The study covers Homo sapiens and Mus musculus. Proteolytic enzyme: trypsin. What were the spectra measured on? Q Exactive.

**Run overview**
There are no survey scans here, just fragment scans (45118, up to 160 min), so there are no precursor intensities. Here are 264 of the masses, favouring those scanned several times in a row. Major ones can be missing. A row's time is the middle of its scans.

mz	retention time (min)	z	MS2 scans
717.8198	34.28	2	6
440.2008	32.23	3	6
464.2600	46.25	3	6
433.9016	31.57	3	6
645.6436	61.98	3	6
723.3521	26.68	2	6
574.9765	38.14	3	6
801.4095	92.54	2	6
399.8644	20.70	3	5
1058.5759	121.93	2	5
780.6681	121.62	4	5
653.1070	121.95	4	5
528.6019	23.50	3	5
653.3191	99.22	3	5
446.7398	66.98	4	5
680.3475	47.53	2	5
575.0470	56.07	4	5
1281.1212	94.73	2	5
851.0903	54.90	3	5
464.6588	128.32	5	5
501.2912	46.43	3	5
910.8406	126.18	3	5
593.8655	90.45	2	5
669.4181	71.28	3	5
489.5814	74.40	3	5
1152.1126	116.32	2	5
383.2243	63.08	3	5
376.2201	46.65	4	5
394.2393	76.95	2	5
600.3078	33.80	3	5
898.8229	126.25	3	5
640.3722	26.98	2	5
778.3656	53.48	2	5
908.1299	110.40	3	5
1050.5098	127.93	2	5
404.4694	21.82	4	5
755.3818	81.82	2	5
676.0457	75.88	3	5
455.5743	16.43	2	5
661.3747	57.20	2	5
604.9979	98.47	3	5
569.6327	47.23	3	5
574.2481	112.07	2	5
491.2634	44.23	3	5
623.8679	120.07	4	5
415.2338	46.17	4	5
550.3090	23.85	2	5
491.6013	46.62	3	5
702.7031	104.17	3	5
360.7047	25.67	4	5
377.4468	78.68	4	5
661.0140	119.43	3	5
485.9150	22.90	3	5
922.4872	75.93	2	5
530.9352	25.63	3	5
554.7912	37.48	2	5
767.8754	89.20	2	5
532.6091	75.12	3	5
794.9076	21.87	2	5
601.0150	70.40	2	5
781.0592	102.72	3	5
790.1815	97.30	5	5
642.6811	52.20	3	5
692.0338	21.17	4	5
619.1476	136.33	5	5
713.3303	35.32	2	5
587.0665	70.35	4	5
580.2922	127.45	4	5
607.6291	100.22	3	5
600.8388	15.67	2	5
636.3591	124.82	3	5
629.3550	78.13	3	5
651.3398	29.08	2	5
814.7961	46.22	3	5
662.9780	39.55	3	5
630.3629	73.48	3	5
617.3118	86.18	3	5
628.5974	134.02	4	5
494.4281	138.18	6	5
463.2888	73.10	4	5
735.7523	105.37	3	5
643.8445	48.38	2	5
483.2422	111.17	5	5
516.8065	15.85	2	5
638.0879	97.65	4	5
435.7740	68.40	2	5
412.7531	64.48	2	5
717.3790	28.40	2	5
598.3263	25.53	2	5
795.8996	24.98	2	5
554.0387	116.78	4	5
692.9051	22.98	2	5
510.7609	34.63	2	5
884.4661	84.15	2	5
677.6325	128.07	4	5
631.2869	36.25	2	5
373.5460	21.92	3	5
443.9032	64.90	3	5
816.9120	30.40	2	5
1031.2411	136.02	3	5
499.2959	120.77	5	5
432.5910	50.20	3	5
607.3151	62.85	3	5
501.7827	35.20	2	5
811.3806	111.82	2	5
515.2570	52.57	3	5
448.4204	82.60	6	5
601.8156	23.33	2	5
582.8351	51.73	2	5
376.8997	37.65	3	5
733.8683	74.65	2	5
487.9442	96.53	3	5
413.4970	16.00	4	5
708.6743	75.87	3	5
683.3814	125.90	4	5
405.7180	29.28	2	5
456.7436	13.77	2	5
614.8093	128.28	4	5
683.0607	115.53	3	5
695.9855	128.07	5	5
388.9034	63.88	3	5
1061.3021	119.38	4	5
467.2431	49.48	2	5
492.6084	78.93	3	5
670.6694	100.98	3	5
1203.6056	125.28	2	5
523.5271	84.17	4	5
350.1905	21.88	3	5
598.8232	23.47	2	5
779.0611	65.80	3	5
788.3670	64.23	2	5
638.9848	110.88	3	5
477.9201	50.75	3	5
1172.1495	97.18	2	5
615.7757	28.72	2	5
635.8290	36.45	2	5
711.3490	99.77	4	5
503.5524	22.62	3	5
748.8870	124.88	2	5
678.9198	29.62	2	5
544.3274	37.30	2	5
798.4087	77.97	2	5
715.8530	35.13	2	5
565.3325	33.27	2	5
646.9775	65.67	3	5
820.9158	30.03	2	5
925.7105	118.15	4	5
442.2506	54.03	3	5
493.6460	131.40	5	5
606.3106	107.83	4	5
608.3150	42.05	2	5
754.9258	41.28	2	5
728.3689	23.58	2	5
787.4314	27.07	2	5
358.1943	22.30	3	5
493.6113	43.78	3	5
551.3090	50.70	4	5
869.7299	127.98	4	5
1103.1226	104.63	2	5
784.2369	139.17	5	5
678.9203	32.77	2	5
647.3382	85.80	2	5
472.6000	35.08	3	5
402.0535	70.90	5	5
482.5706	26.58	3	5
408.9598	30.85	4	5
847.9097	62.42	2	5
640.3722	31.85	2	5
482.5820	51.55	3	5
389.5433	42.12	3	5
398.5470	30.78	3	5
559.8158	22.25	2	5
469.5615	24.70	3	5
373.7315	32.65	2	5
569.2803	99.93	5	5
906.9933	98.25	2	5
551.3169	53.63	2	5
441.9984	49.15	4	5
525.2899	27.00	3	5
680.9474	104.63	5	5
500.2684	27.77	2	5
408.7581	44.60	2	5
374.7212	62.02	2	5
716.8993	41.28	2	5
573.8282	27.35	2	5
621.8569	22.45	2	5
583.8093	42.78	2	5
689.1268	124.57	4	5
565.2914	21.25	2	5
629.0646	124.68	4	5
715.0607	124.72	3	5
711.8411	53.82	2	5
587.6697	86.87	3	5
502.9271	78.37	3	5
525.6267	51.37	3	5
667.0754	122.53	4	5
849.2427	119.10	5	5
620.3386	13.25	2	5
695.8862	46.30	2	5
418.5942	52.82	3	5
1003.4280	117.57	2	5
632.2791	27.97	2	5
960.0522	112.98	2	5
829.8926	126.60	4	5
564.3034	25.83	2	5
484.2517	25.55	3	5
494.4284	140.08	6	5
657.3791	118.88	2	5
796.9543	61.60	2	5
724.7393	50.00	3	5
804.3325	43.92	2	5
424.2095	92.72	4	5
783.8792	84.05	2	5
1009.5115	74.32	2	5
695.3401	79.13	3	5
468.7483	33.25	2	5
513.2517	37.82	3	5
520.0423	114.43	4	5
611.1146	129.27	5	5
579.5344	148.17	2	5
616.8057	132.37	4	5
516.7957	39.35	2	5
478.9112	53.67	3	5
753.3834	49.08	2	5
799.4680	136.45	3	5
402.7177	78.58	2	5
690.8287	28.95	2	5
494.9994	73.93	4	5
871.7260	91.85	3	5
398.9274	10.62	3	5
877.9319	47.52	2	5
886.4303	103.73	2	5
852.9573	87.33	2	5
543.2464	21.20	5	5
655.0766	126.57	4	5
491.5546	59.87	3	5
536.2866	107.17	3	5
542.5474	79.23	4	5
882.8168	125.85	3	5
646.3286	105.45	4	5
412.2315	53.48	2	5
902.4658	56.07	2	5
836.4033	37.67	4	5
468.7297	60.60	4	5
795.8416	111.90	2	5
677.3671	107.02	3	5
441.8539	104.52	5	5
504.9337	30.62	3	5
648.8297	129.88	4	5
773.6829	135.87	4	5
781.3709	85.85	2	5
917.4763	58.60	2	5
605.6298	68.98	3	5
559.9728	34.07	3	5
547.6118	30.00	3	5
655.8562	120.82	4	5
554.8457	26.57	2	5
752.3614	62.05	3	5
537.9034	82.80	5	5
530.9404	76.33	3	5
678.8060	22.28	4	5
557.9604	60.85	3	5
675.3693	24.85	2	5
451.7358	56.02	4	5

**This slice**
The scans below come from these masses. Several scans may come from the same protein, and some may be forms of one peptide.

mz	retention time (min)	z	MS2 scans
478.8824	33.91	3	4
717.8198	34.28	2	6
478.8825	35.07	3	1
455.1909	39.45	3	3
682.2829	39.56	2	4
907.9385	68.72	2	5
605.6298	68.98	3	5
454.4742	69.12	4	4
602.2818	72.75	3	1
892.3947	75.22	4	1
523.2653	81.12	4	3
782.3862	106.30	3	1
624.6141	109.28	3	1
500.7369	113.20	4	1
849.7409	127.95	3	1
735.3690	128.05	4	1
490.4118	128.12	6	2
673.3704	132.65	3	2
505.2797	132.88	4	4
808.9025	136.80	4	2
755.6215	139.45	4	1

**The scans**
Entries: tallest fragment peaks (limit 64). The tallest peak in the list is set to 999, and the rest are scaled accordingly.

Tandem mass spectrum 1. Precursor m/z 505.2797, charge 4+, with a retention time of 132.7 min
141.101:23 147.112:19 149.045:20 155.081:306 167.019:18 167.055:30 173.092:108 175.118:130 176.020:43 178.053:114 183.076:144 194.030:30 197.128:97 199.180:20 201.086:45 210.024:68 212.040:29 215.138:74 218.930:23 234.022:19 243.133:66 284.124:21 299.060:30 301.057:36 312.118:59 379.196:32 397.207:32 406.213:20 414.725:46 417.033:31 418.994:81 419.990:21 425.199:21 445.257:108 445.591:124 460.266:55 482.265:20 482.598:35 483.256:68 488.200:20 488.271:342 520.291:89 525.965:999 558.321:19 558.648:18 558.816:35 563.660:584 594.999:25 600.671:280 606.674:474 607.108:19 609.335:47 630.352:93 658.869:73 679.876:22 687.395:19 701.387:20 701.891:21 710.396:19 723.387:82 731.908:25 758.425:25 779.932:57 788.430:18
Matched peaks: 175.118 is y(1) +R; 460.266 is y(3) +WV; 414.725 is y(6)²⁺ +PRD; 483.256 is y(7)²⁺ +H; 445.257 is y(10)³⁺ +VLR; 731.908 is y(11)²⁺ +E; 488.271 is y(11)³⁺; 525.965 is y(12)³⁺ +L; 563.660 is y(13)³⁺ +I; 606.674 is y(14)³⁺ +E; 630.352 is y(15)³⁺ +A; 201.086 is b(2) +EA; 406.213 is y(6)-NH3²⁺; 609.335 is y(9)-NH3²⁺; 658.869 is y(10)-NH3²⁺; 723.387 is y(11)-NH3²⁺; 183.076 is b(2)-H2O; 312.118 is b(3)-H2O; 425.199 is b(4)-H2O; 173.092 is a(2); 215.138 is internal EI-CO; 243.133 is internal EI; 445.591 is y(10)³⁺ M+1
Candidates:
1. EAEILEVLRHPRDWVR (near certain)
Source protein: Oxygen-dependent coproporphyrinogen-III oxidase, mitochondrial (CPOX, P36551)

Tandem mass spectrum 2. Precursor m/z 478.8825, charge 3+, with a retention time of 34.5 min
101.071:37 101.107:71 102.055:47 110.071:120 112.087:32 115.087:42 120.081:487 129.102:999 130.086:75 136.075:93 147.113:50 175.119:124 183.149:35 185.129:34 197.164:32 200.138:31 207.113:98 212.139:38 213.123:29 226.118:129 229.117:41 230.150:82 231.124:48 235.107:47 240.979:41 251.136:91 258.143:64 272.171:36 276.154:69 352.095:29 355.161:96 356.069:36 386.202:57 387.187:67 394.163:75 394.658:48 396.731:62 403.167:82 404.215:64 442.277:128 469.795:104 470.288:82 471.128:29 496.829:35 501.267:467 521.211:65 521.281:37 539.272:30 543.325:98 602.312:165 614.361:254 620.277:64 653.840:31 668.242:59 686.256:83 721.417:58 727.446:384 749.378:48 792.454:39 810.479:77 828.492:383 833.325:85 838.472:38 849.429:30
Matched peaks: 147.113 is y(1) +K; 276.154 is y(2) +E; 404.215 is y(3) +Q; 501.267 is y(4) +P; 251.136 is y(4)²⁺; 602.312 is y(5) +T; 749.378 is y(6) +F; 686.256 is b(6); 833.325 is b(7) +F; 129.102 is y(1)-H2O; 130.086 is y(1)-NH3; 258.143 is y(2)-H2O; 386.202 is y(3)-H2O; 387.187 is y(3)-NH3; 668.242 is b(6)-H2O; 101.107 is a(1); 355.161 is internal PQE; 471.128 is internal HCDD; 101.071 is Imm-Q; 102.055 is Imm-E; 110.071 is Imm-H; 120.081 is Imm-F
Candidates:
1. KHCDDSFTPQEK (near certain)
Source protein: Oxygen-dependent coproporphyrinogen-III oxidase, mitochondrial (CPOX, P36551)

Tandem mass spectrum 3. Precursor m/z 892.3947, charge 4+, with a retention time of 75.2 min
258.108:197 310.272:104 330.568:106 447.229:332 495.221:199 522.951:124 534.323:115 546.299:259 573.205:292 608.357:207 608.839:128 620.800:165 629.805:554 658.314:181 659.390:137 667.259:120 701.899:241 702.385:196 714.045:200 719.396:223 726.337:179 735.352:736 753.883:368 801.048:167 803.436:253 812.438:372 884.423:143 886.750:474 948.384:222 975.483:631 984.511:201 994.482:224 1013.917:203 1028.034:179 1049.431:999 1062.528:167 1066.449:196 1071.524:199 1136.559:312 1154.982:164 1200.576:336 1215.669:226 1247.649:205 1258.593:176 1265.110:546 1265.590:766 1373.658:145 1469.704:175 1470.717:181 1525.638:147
Matched peaks: none
Candidates: no confident match

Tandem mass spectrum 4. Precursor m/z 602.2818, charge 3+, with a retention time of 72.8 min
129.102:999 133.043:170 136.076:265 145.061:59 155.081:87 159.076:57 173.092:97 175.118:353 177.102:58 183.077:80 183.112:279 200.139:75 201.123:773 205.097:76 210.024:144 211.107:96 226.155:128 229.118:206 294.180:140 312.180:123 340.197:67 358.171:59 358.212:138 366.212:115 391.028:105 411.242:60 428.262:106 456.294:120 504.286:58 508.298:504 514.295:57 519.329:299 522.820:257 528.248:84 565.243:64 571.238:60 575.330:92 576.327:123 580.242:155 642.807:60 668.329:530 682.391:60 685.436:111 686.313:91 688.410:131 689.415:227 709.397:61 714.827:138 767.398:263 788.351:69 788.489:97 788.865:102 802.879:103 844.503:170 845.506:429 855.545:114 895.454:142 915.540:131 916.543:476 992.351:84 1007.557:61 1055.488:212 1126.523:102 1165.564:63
Matched peaks: 294.180 is y(2) +FK; 519.329 is y(4) +PK; 682.391 is y(5) +Y; 1007.557 is y(8) +PDL; 504.286 is y(8)²⁺; 802.879 is y(13)²⁺; 129.102 is y(1)-H2O; 183.077 is b(2)-H2O; 992.351 is b(9)-H2O; 173.092 is a(2); 133.043 is Imm-C(cam); 136.076 is Imm-Y
Candidates:
1. EAC(cam)DQHGPDLYPKFK (likely)
2. EAC(cam)DQHGPDIYPKFK (long shot)
Source protein: Oxygen-dependent coproporphyrinogen-III oxidase, mitochondrial (CPOX, P36551)
Likely interfering peptide: EVFGSGTAC(cam)QVC(cam)PVHR, 3+, precursor 601.95. Ions: 175.118 is y(1); 229.118 is b(2); 312.180 is y(2); 508.298 is y(4); 668.329 is y(5); 767.398 is y(6); 895.454 is y(7); 1055.488 is y(8); 1126.523 is y(9)

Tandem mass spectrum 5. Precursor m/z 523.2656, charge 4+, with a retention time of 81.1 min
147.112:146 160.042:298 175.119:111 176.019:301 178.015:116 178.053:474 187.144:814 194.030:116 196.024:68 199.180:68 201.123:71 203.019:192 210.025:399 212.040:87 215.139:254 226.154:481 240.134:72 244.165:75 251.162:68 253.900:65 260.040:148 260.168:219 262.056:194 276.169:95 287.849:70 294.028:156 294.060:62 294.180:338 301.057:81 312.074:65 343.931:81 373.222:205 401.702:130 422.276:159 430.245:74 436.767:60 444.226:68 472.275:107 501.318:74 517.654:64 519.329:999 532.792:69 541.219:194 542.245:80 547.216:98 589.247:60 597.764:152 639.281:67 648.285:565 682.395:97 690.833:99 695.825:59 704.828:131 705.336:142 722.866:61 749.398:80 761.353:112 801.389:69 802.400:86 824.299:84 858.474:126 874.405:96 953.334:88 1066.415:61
Matched peaks: 147.112 is y(1) +K; 294.180 is y(2) +F; 422.276 is y(3) +K; 519.329 is y(4) +P; 260.168 is y(4)²⁺; 682.395 is y(5) +Y; 532.792 is y(9)²⁺; 722.866 is y(12)²⁺ +DQH; 874.405 is y(15)²⁺ +EAC; 215.139 is b(2) +TL; 472.275 is b(4) +KE; 761.353 is b(7) +ACD; 542.245 is b(10)²⁺ +QHG; 648.285 is b(12)²⁺ +PD; 704.828 is b(13)²⁺ +L; 276.169 is y(2)-H2O; 501.318 is y(4)-H2O; 639.281 is b(12)-H2O²⁺; 695.825 is b(13)-H2O²⁺; 187.144 is a(2); 226.154 is internal PK; 373.222 is internal PKF; 705.336 is b(13)²⁺ M+1
Candidates:
1. TLKEACDQHGPDLYPKFK (likely)
2. TLKEACDQHGPDIYPKFK (long shot)
Source protein: Oxygen-dependent coproporphyrinogen-III oxidase, mitochondrial (CPOX, P36551)

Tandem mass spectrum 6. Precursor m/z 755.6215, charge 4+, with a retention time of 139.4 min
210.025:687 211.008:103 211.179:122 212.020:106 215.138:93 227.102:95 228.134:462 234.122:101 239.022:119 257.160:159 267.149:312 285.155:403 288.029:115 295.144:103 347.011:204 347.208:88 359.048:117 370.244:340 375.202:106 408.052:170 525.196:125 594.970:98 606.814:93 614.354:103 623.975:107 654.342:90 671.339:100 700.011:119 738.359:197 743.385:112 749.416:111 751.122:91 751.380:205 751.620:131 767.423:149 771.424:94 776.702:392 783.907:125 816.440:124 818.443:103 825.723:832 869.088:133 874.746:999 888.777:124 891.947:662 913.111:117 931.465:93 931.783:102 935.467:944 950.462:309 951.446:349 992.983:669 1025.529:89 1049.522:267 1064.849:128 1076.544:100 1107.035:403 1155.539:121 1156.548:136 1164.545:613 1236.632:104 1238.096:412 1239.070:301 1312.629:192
Matched peaks: 606.814 is y(10)²⁺; 671.339 is y(11)²⁺ +E; 891.947 is y(15)²⁺; 594.970 is y(15)³⁺; 935.467 is y(16)²⁺ +S; 623.975 is y(16)³⁺; 992.983 is y(17)²⁺ +D; 1049.522 is y(18)²⁺ +L; 700.011 is y(18)³⁺; 1107.035 is y(19)²⁺ +D; 738.359 is y(19)³⁺; 1164.545 is y(20)²⁺ +D; 776.702 is y(20)³⁺; 1238.096 is y(21)²⁺ +F; 825.723 is y(21)³⁺; 874.746 is y(22)³⁺ +F; 950.462 is y(25)³⁺ +GGI; 228.134 is b(3) +GIG; 285.155 is b(4) +G; 1155.539 is y(20)-H2O²⁺; 267.149 is b(4)-H2O; 257.160 is a(4); 751.122 is precursor-H2O⁴⁺; 295.144 is internal FF; 375.202 is internal FVQ; 525.196 is internal FFDD
Candidates:
1. GIGGIFFDDLDSPSKEEVFRFVQSCAR (near certain)
Source protein: Oxygen-dependent coproporphyrinogen-III oxidase, mitochondrial (CPOX, P36551)

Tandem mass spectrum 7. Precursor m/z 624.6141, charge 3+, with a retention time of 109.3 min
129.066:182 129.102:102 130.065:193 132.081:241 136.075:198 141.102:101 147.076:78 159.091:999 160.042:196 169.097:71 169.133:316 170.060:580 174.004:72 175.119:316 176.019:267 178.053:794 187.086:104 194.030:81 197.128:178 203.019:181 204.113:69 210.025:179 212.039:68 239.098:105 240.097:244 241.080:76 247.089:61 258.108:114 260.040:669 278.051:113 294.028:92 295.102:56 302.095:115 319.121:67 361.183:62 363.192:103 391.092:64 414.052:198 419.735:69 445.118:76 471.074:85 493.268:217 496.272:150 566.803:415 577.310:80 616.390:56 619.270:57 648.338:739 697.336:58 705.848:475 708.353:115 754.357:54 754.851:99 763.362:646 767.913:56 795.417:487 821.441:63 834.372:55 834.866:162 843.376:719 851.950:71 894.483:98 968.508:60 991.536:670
Matched peaks: 175.119 is y(1) +R; 361.183 is y(3) +GE; 363.192 is y(6)²⁺ +AHR; 419.735 is y(7)²⁺ +I; 493.268 is y(8)²⁺ +F; 566.803 is y(9)²⁺ +F; 648.338 is y(10)²⁺ +Y; 705.848 is y(11)²⁺ +D; 763.362 is y(12)²⁺ +D; 843.376 is y(13)²⁺ +C(cam); 708.353 is y(6)-NH3; 821.441 is y(7)-NH3; 968.508 is y(8)-NH3; 697.336 is y(11)-NH3²⁺; 754.357 is y(12)-H2O²⁺; 754.851 is y(12)-NH3²⁺; 834.372 is y(13)-H2O²⁺; 834.866 is y(13)-NH3²⁺; 319.121 is a(2); 391.092 is internal C(cam)DD; 136.075 is Imm-Y; 159.091 is Imm-W
Candidates:
1. WC(cam)DDYFFIAHRGER (near certain)
Source protein: Oxygen-dependent coproporphyrinogen-III oxidase, mitochondrial (CPOX, P36551)

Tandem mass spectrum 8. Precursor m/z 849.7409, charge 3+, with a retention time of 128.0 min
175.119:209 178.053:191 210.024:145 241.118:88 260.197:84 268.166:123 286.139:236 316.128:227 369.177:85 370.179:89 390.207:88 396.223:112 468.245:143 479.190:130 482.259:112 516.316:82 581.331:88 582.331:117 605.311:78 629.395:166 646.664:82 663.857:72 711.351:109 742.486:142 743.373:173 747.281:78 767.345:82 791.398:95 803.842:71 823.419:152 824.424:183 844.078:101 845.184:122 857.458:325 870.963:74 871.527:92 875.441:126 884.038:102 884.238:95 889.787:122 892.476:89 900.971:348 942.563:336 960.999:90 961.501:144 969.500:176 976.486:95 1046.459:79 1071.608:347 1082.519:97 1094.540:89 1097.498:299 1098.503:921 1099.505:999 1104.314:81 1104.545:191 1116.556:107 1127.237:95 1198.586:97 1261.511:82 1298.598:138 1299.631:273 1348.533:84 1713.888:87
Matched peaks: 175.119 is y(1) +R; 516.316 is y(4) +EVL; 629.395 is y(5) +L; 742.486 is y(6) +I; 871.527 is y(7) +E; 942.563 is y(8) +A; 1071.608 is y(9) +E; 1713.888 is y(15); 857.458 is y(15)²⁺; 900.971 is y(16)²⁺ +S; 969.500 is y(17)²⁺ +H; 1116.556 is y(19)²⁺ +YM; 316.128 is b(2) +WE; 479.190 is b(3) +Y; 747.281 is b(5) +MH; 1261.511 is b(10); 1348.533 is b(11) +S; 960.999 is y(17)-NH3²⁺; 844.078 is precursor-NH3³⁺; 961.501 is y(17)-NH3²⁺ M+1
Candidates:
1. WEYMHSPSENSKEAEILEVLR (near certain)
Source protein: Oxygen-dependent coproporphyrinogen-III oxidase, mitochondrial (CPOX, P36551)

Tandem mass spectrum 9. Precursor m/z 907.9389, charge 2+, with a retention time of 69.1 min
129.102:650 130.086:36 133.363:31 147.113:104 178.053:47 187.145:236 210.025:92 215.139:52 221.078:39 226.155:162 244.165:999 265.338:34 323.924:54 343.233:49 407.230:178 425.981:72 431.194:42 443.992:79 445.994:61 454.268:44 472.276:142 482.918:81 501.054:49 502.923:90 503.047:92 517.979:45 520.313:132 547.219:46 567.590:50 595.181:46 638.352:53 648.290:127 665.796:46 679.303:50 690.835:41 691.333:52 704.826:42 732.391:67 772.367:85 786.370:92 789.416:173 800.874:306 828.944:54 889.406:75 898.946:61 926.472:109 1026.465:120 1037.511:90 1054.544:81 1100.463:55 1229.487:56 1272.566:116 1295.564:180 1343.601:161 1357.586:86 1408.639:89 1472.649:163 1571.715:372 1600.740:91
Matched peaks: 147.113 is y(1) +K; 244.165 is y(2) +P; 407.230 is y(3) +Y; 520.313 is y(4) +L; 732.391 is y(6) +PD; 789.416 is y(7) +G; 926.472 is y(8) +H; 1272.566 is y(11) +CDQ; 1343.601 is y(12) +A; 1472.649 is y(13) +E; 1600.740 is y(14) +K; 800.874 is y(14)²⁺; 215.139 is b(2) +TL; 343.233 is b(3) +K; 472.276 is b(4) +E; 889.406 is b(8); 1026.465 is b(9) +H; 1295.564 is b(12) +GPD; 648.290 is b(12)²⁺; 1408.639 is b(13) +L; 704.826 is b(13)²⁺; 1571.715 is b(14) +Y; 129.102 is y(1)-H2O; 130.086 is y(1)-NH3; 226.155 is y(2)-H2O; 1037.511 is y(9)-NH3; 454.268 is b(4)-H2O; 187.145 is a(2)
Candidates:
1. TLKEACDQHGPDLYPK (likely)
2. TLKEACDQHGPDIYPK (long shot)
Source protein: Oxygen-dependent coproporphyrinogen-III oxidase, mitochondrial (CPOX, P36551)

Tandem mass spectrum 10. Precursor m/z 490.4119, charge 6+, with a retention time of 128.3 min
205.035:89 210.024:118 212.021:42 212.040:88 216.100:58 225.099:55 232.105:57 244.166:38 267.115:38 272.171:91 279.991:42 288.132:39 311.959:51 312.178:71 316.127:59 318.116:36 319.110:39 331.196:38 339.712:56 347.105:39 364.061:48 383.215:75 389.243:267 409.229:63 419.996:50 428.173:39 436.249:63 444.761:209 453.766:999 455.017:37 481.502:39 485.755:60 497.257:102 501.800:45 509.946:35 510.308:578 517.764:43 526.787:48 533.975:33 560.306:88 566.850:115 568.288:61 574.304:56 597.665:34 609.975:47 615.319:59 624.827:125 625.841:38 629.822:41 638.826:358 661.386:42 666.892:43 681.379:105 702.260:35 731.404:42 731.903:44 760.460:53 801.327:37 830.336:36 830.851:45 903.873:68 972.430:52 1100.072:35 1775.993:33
Matched peaks: 272.171 is y(2) +PR; 409.229 is y(3) +H; 339.712 is y(5)²⁺ +LR; 389.243 is y(6)²⁺ +V; 453.766 is y(7)²⁺ +E; 510.308 is y(8)²⁺ +L; 566.850 is y(9)²⁺ +I; 666.892 is y(11)²⁺ +AE; 731.404 is y(12)²⁺ +E; 597.665 is y(15)³⁺ +NSK; 316.127 is b(2) +WE; 661.386 is y(5)-NH3; 331.196 is y(5)-NH3²⁺; 760.460 is y(6)-NH3; 444.761 is y(7)-H2O²⁺; 501.800 is y(8)-NH3²⁺; 830.336 is b(14)-NH3²⁺; 288.132 is a(2); 225.099 is internal HS; 428.173 is internal PSEN; 731.903 is y(12)²⁺ M+1
Candidates:
1. WEYMHSPSENSKEAEILEVLRHPR (very likely)
Source protein: Oxygen-dependent coproporphyrinogen-III oxidase, mitochondrial (CPOX, P36551)

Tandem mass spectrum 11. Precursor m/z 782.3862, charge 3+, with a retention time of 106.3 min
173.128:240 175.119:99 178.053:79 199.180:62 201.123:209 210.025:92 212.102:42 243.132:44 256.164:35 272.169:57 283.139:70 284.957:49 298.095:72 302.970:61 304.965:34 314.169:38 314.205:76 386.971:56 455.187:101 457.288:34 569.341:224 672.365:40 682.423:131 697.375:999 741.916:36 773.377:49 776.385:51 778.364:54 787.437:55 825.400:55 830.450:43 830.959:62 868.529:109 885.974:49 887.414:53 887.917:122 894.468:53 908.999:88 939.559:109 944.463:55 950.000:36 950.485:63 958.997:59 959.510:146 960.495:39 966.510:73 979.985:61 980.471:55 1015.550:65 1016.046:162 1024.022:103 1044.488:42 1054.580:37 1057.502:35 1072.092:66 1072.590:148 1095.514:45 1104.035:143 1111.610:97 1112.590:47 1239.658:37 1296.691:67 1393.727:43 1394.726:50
Matched peaks: 175.119 is y(1) +R; 908.999 is y(14)²⁺; 966.510 is y(15)²⁺ +D; 1024.022 is y(16)²⁺ +D; 1104.035 is y(17)²⁺ +C(cam); 298.095 is b(2) +HC(cam); 1095.514 is y(17)-NH3²⁺
Candidates:
1. HC(cam)DDSFTPQEKLWQQLRR with an M+1 precursor (likely)
Source protein: Oxygen-dependent coproporphyrinogen-III oxidase, mitochondrial (CPOX, P36551), if the peptide is right

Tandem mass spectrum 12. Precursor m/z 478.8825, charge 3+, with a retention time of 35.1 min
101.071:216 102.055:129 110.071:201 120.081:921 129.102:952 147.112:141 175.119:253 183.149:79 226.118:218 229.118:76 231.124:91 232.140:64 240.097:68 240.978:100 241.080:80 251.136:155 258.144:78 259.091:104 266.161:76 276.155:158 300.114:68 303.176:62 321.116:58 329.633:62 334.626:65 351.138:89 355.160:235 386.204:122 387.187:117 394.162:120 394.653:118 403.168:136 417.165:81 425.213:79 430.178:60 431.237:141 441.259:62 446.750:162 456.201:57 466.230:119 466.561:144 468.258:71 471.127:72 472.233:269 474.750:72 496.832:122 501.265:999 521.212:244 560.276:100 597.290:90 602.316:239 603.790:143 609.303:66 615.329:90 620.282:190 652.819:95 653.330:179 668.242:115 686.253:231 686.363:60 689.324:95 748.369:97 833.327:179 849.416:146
The same precursor as scan 2. Recurring here: scan 2's b(6), b(7), y(1), y(2), y(4), y(4)²⁺ and y(5).
Matched peaks: 147.112 is y(1) +K; 276.155 is y(2) +E; 501.265 is y(4) +PQ; 251.136 is y(4)²⁺; 602.316 is y(5) +T; 266.161 is b(2) +KH; 300.114 is b(5)²⁺ +CDD; 686.253 is b(6) +S; 833.327 is b(7) +F; 417.165 is b(7)²⁺; 129.102 is y(1)-H2O; 258.144 is y(2)-H2O; 386.204 is y(3)-H2O; 387.187 is y(3)-NH3; 668.242 is b(6)-H2O; 334.626 is b(6)-H2O²⁺; 355.160 is internal PQE; 471.127 is internal HCDD; 101.071 is Imm-Q; 102.055 is Imm-E; 110.071 is Imm-H; 120.081 is Imm-F
Candidates:
1. KHCDDSFTPQEK (near certain)
Source protein: Oxygen-dependent coproporphyrinogen-III oxidase, mitochondrial (CPOX, P36551)

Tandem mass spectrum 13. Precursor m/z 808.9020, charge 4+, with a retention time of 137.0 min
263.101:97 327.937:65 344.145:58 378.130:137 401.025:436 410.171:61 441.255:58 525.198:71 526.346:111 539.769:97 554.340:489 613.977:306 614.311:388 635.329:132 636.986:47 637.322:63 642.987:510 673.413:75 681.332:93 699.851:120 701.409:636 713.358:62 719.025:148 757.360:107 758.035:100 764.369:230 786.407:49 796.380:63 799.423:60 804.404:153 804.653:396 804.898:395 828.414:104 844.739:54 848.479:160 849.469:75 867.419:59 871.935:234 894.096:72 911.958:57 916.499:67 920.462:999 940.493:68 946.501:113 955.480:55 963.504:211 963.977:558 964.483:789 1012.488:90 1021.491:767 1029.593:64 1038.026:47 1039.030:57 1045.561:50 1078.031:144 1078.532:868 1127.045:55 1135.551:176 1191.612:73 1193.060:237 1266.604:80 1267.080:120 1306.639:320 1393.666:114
Matched peaks: 867.419 is y(7); 635.329 is y(10)²⁺ +VFR; 699.851 is y(11)²⁺ +E; 764.369 is y(12)²⁺ +E; 828.414 is y(13)²⁺ +K; 871.935 is y(14)²⁺ +S; 920.462 is y(15)²⁺ +P; 613.977 is y(15)³⁺; 963.977 is y(16)²⁺ +S; 642.987 is y(16)³⁺; 1021.491 is y(17)²⁺ +D; 681.332 is y(17)³⁺; 1078.031 is y(18)²⁺ +L; 719.025 is y(18)³⁺; 1135.551 is y(19)²⁺ +D; 757.360 is y(19)³⁺; 1193.060 is y(20)²⁺ +D; 1266.604 is y(21)²⁺ +F; 844.739 is y(21)³⁺; 441.255 is b(5); 554.340 is b(6) +I; 701.409 is b(7) +F; 848.479 is b(8) +F; 963.504 is b(9) +D; 1078.532 is b(10) +D; 539.769 is b(10)²⁺; 1191.612 is b(11) +L; 1306.639 is b(12) +D; 1393.666 is b(13) +S; 1012.488 is y(17)-H2O²⁺; 526.346 is a(6); 673.413 is a(7); 804.404 is precursor-H2O⁴⁺; 263.101 is internal FD; 344.145 is internal DDL; 378.130 is internal FDD; 410.171 is internal FFD; 525.198 is internal FFDD; 614.311 is y(15)³⁺ M+1; 804.653 is precursor-H2O⁴⁺ M+1; 804.898 is precursor-H2O⁴⁺ M+2; 964.483 is y(16)²⁺ M+1
Candidates:
1. RGIGGIFFDDLDSPSKEEVFRFVQSC(cam)AR (near certain)
Source protein: Oxygen-dependent coproporphyrinogen-III oxidase, mitochondrial (CPOX, P36551)

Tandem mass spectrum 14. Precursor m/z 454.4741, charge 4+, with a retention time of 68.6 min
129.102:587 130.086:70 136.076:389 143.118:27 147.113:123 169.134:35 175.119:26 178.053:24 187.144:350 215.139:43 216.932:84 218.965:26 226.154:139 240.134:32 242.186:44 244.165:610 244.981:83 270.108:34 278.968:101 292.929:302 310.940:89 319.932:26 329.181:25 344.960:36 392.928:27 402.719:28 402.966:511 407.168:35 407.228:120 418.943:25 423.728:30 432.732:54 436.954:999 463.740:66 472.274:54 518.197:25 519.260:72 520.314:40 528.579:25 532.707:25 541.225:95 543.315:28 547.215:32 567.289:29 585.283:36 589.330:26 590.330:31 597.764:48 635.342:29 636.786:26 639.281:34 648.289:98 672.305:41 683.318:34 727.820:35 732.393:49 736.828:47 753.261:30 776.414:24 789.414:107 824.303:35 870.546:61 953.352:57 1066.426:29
Matched peaks: 147.113 is y(1) +K; 244.165 is y(2) +P; 407.228 is y(3) +Y; 520.314 is y(4) +L; 635.342 is y(5) +D; 732.393 is y(6) +P; 789.414 is y(7) +G; 463.740 is y(8)²⁺ +H; 585.283 is y(10)²⁺ +DQ; 636.786 is y(11)²⁺ +C; 672.305 is y(12)²⁺ +A; 736.828 is y(13)²⁺ +E; 215.139 is b(2) +TL; 472.274 is b(4) +KE; 543.315 is b(5) +A; 648.289 is b(12)²⁺; 129.102 is y(1)-H2O; 130.086 is y(1)-NH3; 226.154 is y(2)-H2O; 519.260 is y(9)-NH3²⁺; 727.820 is y(13)-H2O²⁺; 639.281 is b(12)-H2O²⁺; 187.144 is a(2); 270.108 is internal GPD; 329.181 is internal KEA; 407.168 is internal HGPD; 136.076 is Imm-Y
Candidates:
1. TLKEACDQHGPDLYPK (likely)
2. TLKEACDQHGPDIYPK (long shot)
Source protein: Oxygen-dependent coproporphyrinogen-III oxidase, mitochondrial (CPOX, P36551)

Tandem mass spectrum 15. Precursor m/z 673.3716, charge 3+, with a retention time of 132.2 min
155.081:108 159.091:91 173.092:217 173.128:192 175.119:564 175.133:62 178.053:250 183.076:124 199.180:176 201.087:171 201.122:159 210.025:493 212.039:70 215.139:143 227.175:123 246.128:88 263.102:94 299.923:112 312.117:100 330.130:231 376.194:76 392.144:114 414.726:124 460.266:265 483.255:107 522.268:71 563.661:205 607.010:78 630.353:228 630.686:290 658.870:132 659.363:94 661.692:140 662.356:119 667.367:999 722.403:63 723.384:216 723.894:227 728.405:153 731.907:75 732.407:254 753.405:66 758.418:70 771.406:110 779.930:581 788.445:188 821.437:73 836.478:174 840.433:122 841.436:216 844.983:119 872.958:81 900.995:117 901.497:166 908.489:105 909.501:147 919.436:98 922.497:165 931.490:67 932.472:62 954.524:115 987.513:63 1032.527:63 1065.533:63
Same neutral mass as scan 1, in a different charge state and at about the same time. The peaks in common include scan 1's b(2), y(1), y(3), y(6)²⁺, y(7)²⁺, y(11)²⁺, y(13)³⁺ and y(15)³⁺.
Matched peaks: 175.119 is y(1) +R; 460.266 is y(3) +WV; 414.726 is y(6)²⁺ +PRD; 483.255 is y(7)²⁺ +H; 731.907 is y(11)²⁺; 788.445 is y(12)²⁺ +L; 844.983 is y(13)²⁺ +I; 563.661 is y(13)³⁺; 909.501 is y(14)²⁺ +E; 630.353 is y(15)³⁺ +A; 201.087 is b(2) +EA; 330.130 is b(3) +E; 722.403 is b(12)²⁺; 872.958 is b(14)²⁺ +DW; 922.497 is b(15)²⁺ +V; 658.870 is y(10)-NH3²⁺; 723.384 is y(11)-NH3²⁺; 836.478 is y(13)-NH3²⁺; 900.995 is y(14)-NH3²⁺; 183.076 is b(2)-H2O; 312.117 is b(3)-H2O; 771.406 is b(13)-NH3²⁺; 173.092 is a(2); 667.367 is precursor-H2O³⁺; 199.180 is internal IL-CO; 227.175 is internal IL; 159.091 is Imm-W; 630.686 is y(15)³⁺ M+1; 901.497 is y(14)-NH3²⁺ M+1
Candidates:
1. EAEILEVLRHPRDWVR (near certain)
Source protein: Oxygen-dependent coproporphyrinogen-III oxidase, mitochondrial (CPOX, P36551)

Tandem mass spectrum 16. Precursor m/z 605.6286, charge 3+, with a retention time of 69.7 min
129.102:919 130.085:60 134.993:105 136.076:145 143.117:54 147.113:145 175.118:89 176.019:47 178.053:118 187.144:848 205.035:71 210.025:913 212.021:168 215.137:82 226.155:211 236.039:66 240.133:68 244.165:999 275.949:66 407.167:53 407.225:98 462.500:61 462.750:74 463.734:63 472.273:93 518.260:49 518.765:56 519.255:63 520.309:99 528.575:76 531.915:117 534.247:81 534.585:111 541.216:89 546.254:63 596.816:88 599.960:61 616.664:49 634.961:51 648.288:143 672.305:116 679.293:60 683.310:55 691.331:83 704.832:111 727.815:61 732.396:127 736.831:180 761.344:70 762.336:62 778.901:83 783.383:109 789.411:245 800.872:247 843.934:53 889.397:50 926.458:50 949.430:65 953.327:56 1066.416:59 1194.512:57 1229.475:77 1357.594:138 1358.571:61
Matched peaks: 147.113 is y(1) +K; 244.165 is y(2) +P; 407.225 is y(3) +Y; 520.309 is y(4) +L; 732.396 is y(6) +PD; 789.411 is y(7) +G; 926.458 is y(8) +H; 463.734 is y(8)²⁺; 672.305 is y(12)²⁺; 736.831 is y(13)²⁺ +E; 800.872 is y(14)²⁺ +K; 534.247 is y(14)³⁺; 215.137 is b(2) +TL; 472.273 is b(4) +KE; 761.344 is b(7) +ACD; 889.397 is b(8) +Q; 648.288 is b(12)²⁺; 704.832 is b(13)²⁺ +L; 129.102 is y(1)-H2O; 130.085 is y(1)-NH3; 226.155 is y(2)-H2O; 518.765 is y(9)-H2O²⁺; 519.255 is y(9)-NH3²⁺; 727.815 is y(13)-H2O²⁺; 187.144 is a(2); 599.960 is precursor-NH3³⁺; 407.167 is internal HGPD; 136.076 is Imm-Y; 534.585 is y(14)³⁺ M+1
Candidates:
1. TLKEACDQHGPDLYPK (likely)
2. TLKEACDQHGPDIYPK (long shot)
Source protein: Oxygen-dependent coproporphyrinogen-III oxidase, mitochondrial (CPOX, P36551)

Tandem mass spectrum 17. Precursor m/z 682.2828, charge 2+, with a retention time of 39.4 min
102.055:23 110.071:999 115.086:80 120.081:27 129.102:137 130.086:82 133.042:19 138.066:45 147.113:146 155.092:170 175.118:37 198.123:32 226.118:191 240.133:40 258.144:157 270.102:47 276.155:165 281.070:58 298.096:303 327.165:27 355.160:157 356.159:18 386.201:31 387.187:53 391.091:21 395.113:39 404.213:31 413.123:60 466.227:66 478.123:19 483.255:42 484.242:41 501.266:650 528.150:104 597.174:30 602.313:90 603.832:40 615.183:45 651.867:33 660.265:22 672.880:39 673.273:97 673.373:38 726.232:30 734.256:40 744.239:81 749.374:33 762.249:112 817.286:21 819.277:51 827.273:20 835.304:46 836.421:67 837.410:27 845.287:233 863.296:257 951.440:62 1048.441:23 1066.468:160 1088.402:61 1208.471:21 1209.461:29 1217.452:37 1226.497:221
Against scan 2, the neutral mass is about 71.07 Da lighter. The peaks in common include that scan's y(1), y(2), y(3), y(4) and y(5). Moved by the same mass: scan 2's b(6) to 615.183 (b(5) here), b(7) to 762.249 (b(6) here).
Matched peaks: 147.113 is y(1) +K; 276.155 is y(2) +E; 404.213 is y(3) +Q; 501.266 is y(4) +P; 602.313 is y(5) +T; 836.421 is y(7) +SF; 951.440 is y(8) +D; 1066.468 is y(9) +D; 1226.497 is y(10) +C(cam); 298.096 is b(2) +HC(cam); 413.123 is b(3) +D; 528.150 is b(4) +D; 615.183 is b(5) +S; 762.249 is b(6) +F; 863.296 is b(7) +T; 1088.402 is b(9) +PQ; 1217.452 is b(10) +E; 129.102 is y(1)-H2O; 130.086 is y(1)-NH3; 258.144 is y(2)-H2O; 386.201 is y(3)-H2O; 387.187 is y(3)-NH3; 483.255 is y(4)-H2O; 484.242 is y(4)-NH3; 1209.461 is y(10)-NH3; 395.113 is b(3)-H2O; 597.174 is b(5)-H2O; 744.239 is b(6)-H2O; 845.287 is b(7)-H2O; 270.102 is a(2); 734.256 is a(6); 835.304 is a(7); 673.273 is precursor-H2O²⁺; 198.123 is internal PQ-CO; 226.118 is internal PQ; 327.165 is internal TPQ; 355.160 is internal PQE; 391.091 is internal C(cam)DD; 478.123 is internal C(cam)DDS; 102.055 is Imm-E; 110.071 is Imm-H; 120.081 is Imm-F; 133.042 is Imm-C(cam)
Candidates:
1. HC(cam)DDSFTPQEK (near certain)
Source protein: Oxygen-dependent coproporphyrinogen-III oxidase, mitochondrial (CPOX, P36551)

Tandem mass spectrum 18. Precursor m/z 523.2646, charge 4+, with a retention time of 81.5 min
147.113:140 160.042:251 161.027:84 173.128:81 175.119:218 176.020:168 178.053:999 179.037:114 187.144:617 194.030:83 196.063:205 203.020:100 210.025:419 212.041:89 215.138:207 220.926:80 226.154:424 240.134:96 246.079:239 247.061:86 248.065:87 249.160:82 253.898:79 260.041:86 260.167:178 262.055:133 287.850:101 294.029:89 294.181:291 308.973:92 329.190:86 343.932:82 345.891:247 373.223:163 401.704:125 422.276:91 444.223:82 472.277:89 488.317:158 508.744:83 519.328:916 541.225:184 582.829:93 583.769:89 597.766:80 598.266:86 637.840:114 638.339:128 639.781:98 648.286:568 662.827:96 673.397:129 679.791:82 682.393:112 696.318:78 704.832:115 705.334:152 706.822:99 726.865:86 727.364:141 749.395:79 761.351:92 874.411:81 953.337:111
Matched peaks: 147.113 is y(1) +K; 294.181 is y(2) +F; 422.276 is y(3) +K; 519.328 is y(4) +P; 260.167 is y(4)²⁺; 682.393 is y(5) +Y; 874.411 is y(15)²⁺; 215.138 is b(2) +TL; 472.277 is b(4) +KE; 761.351 is b(7) +ACD; 648.286 is b(12)²⁺; 704.832 is b(13)²⁺ +L; 639.781 is b(12)-NH3²⁺; 696.318 is b(13)-NH3²⁺; 187.144 is a(2); 373.223 is internal PKF; 705.334 is b(13)²⁺ M+1
Candidates:
1. TLKEACDQHGPDLYPKFK (likely)
2. TLKEACDQHGPDIYPKFK (long shot)
Source protein: Oxygen-dependent coproporphyrinogen-III oxidase, mitochondrial (CPOX, P36551)

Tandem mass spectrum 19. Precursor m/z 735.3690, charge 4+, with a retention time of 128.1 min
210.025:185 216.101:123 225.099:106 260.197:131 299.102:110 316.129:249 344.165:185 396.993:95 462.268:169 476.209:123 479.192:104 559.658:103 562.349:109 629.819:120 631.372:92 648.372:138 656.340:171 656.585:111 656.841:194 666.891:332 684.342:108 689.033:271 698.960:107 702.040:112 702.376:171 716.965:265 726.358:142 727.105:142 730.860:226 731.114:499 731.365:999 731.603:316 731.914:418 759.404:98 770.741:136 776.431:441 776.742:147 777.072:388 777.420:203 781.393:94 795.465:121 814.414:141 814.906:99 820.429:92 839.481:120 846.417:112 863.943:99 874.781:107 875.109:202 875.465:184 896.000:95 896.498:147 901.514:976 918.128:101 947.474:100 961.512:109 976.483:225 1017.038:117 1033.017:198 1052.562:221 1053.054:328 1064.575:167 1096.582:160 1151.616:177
Matched peaks: 631.372 is y(10)²⁺; 666.891 is y(11)²⁺ +A; 795.465 is y(13)²⁺ +KE; 559.658 is y(14)³⁺ +S; 896.000 is y(15)²⁺ +N; 1052.562 is y(18)²⁺ +PSE; 702.040 is y(18)³⁺; 776.742 is y(20)³⁺ +HS; 820.429 is y(21)³⁺ +M; 874.781 is y(22)³⁺ +Y; 316.129 is b(2) +WE; 479.192 is b(3) +Y; 730.860 is precursor-NH3⁴⁺; 702.376 is y(18)³⁺ M+1; 731.114 is precursor-NH3⁴⁺ M+1; 731.365 is precursor-NH3⁴⁺ M+2; 777.072 is y(20)³⁺ M+1; 875.109 is y(22)³⁺ M+1; 896.498 is y(15)²⁺ M+1
Candidates:
1. WEYMHSPSENSKEAEILEVLRHPR with an M+1 precursor (very likely)
Source protein: Oxygen-dependent coproporphyrinogen-III oxidase, mitochondrial (CPOX, P36551)

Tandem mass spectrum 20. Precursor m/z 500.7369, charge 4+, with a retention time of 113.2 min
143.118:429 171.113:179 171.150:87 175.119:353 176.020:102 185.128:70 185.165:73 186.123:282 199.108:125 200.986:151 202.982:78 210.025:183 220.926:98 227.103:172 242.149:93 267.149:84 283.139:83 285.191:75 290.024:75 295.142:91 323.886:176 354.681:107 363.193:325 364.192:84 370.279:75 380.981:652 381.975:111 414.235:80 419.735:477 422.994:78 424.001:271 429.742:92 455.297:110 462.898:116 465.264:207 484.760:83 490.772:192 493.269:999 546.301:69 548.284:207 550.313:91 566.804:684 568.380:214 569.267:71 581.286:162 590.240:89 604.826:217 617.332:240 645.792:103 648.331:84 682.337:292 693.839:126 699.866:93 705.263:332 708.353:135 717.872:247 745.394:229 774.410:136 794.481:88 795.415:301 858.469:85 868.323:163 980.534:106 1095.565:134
Relative to scan 7, the neutral mass is about 128.10 Da heavier. The peaks in common include scan 7's y(1), y(6)²⁺, y(7)²⁺, y(8)²⁺, y(9)²⁺ and y(10)²⁺.
Matched peaks: 175.119 is y(1) +R; 363.193 is y(6)²⁺; 419.735 is y(7)²⁺ +I; 493.269 is y(8)²⁺ +F; 566.804 is y(9)²⁺ +F; 648.331 is y(10)²⁺ +Y; 590.240 is b(4); 705.263 is b(5) +D; 868.323 is b(6) +Y; 708.353 is y(6)-NH3; 354.681 is y(6)-NH3²⁺; 484.760 is y(8)-NH3²⁺
Candidates:
1. KWC(cam)DDYFFIAHRGER (near certain)
Source protein: Oxygen-dependent coproporphyrinogen-III oxidase, mitochondrial (CPOX, P36551)

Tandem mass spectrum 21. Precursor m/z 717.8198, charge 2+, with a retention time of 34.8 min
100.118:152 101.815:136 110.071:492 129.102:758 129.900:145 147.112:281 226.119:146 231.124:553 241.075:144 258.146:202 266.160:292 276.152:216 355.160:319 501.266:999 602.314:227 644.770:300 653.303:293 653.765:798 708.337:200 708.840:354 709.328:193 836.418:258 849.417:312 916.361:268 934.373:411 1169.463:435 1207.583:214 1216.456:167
The same neutral mass as scan 2, at another charge and at about the same time. The peaks in common include that scan's y(1), y(2), y(4) and y(5).
Matched peaks: 147.112 is y(1) +K; 276.152 is y(2) +E; 501.266 is y(4) +PQ; 602.314 is y(5) +T; 836.418 is y(7) +SF; 1169.463 is y(10) +CDD; 653.765 is y(11)²⁺ +H; 266.160 is b(2) +KH; 934.373 is b(8); 644.770 is b(11)²⁺ +PQE; 129.102 is y(1)-H2O; 258.146 is y(2)-H2O; 916.361 is b(8)-H2O; 226.119 is internal PQ; 241.075 is internal HC; 355.160 is internal PQE; 110.071 is Imm-H
Candidates:
1. KHCDDSFTPQEK (near certain)
Source protein: Oxygen-dependent coproporphyrinogen-III oxidase, mitochondrial (CPOX, P36551)

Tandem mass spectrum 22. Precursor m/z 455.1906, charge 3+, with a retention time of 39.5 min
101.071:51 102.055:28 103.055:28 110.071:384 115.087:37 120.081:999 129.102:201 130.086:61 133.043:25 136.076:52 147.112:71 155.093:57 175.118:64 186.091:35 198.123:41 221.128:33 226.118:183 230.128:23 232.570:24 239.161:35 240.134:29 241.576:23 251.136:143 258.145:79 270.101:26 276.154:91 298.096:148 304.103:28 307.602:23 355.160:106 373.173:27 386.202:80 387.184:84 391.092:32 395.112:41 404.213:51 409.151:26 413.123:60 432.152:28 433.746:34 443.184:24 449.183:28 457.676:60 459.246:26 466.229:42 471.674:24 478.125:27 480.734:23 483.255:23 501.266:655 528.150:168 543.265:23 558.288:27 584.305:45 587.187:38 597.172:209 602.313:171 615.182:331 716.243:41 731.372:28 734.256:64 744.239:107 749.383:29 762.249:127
Same neutral mass as scan 17, in a different charge state and at about the same time. The peaks in common include that scan's b(4), b(5), b(6), y(1), y(2), y(3), y(4) and y(5).
Matched peaks: 147.112 is y(1) +K; 276.154 is y(2) +E; 404.213 is y(3) +Q; 501.266 is y(4) +P; 251.136 is y(4)²⁺; 602.313 is y(5) +T; 749.383 is y(6) +F; 298.096 is b(2) +HC(cam); 413.123 is b(3) +D; 528.150 is b(4) +D; 615.182 is b(5) +S; 762.249 is b(6) +F; 432.152 is b(7)²⁺ +T; 129.102 is y(1)-H2O; 130.086 is y(1)-NH3; 258.145 is y(2)-H2O; 386.202 is y(3)-H2O; 387.184 is y(3)-NH3; 483.255 is y(4)-H2O; 584.305 is y(5)-H2O; 731.372 is y(6)-H2O; 395.112 is b(3)-H2O; 597.172 is b(5)-H2O; 744.239 is b(6)-H2O; 471.674 is b(8)-H2O²⁺; 270.101 is a(2); 587.187 is a(5); 734.256 is a(6); 449.183 is precursor-H2O³⁺; 198.123 is internal PQ-CO; 226.118 is internal PQ; 355.160 is internal PQE; 391.092 is internal C(cam)DD; 478.125 is internal C(cam)DDS; 101.071 is Imm-Q; 102.055 is Imm-E; 110.071 is Imm-H; 120.081 is Imm-F; 133.043 is Imm-C(cam)
Candidates:
1. HC(cam)DDSFTPQEK (near certain)
Source protein: Oxygen-dependent coproporphyrinogen-III oxidase, mitochondrial (CPOX, P36551)

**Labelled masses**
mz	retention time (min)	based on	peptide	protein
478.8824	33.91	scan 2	KHCDDSFTPQEK	CPOX
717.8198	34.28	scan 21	KHCDDSFTPQEK	CPOX
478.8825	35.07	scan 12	KHCDDSFTPQEK	CPOX
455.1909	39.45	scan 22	HC(cam)DDSFTPQEK	CPOX
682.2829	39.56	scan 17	HC(cam)DDSFTPQEK	CPOX
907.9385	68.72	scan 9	TLKEACDQHGPDLYPK (I or L uncertain)	CPOX
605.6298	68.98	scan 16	TLKEACDQHGPDLYPK (I or L uncertain)	CPOX
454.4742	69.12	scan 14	TLKEACDQHGPDLYPK (I or L uncertain)	CPOX
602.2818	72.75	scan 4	EAC(cam)DQHGPDLYPKFK (I or L uncertain)	CPOX
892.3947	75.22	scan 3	unknown	-
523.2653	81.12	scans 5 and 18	TLKEACDQHGPDLYPKFK (I or L uncertain)	CPOX
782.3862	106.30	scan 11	HC(cam)DDSFTPQEKLWQQLRR with an M+1 precursor (uncertain)	CPOX, if the peptide is right
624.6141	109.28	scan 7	WC(cam)DDYFFIAHRGER	CPOX
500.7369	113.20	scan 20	KWC(cam)DDYFFIAHRGER	CPOX
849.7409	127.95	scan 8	WEYMHSPSENSKEAEILEVLR	CPOX
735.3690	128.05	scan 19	WEYMHSPSENSKEAEILEVLRHPR with an M+1 precursor	CPOX
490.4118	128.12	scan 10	WEYMHSPSENSKEAEILEVLRHPR	CPOX
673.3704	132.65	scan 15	EAEILEVLRHPRDWVR	CPOX
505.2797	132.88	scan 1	EAEILEVLRHPRDWVR	CPOX
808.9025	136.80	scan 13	RGIGGIFFDDLDSPSKEEVFRFVQSC(cam)AR	CPOX
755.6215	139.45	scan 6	GIGGIFFDDLDSPSKEEVFRFVQSCAR	CPOX

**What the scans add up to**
- Scans 1, 2, 4, 5, 6, 7, 8, 9, 10, 12, 13, 14, 15, 16, 17, 18, 19, 20, 21 and 22: 12 peptides of Oxygen-dependent coproporphyrinogen-III oxidase, mitochondrial (CPOX, P36551). These scans cover residues 299-359, 371-382 and 427-454 of its 454 residues. Scan 11 may belong here too.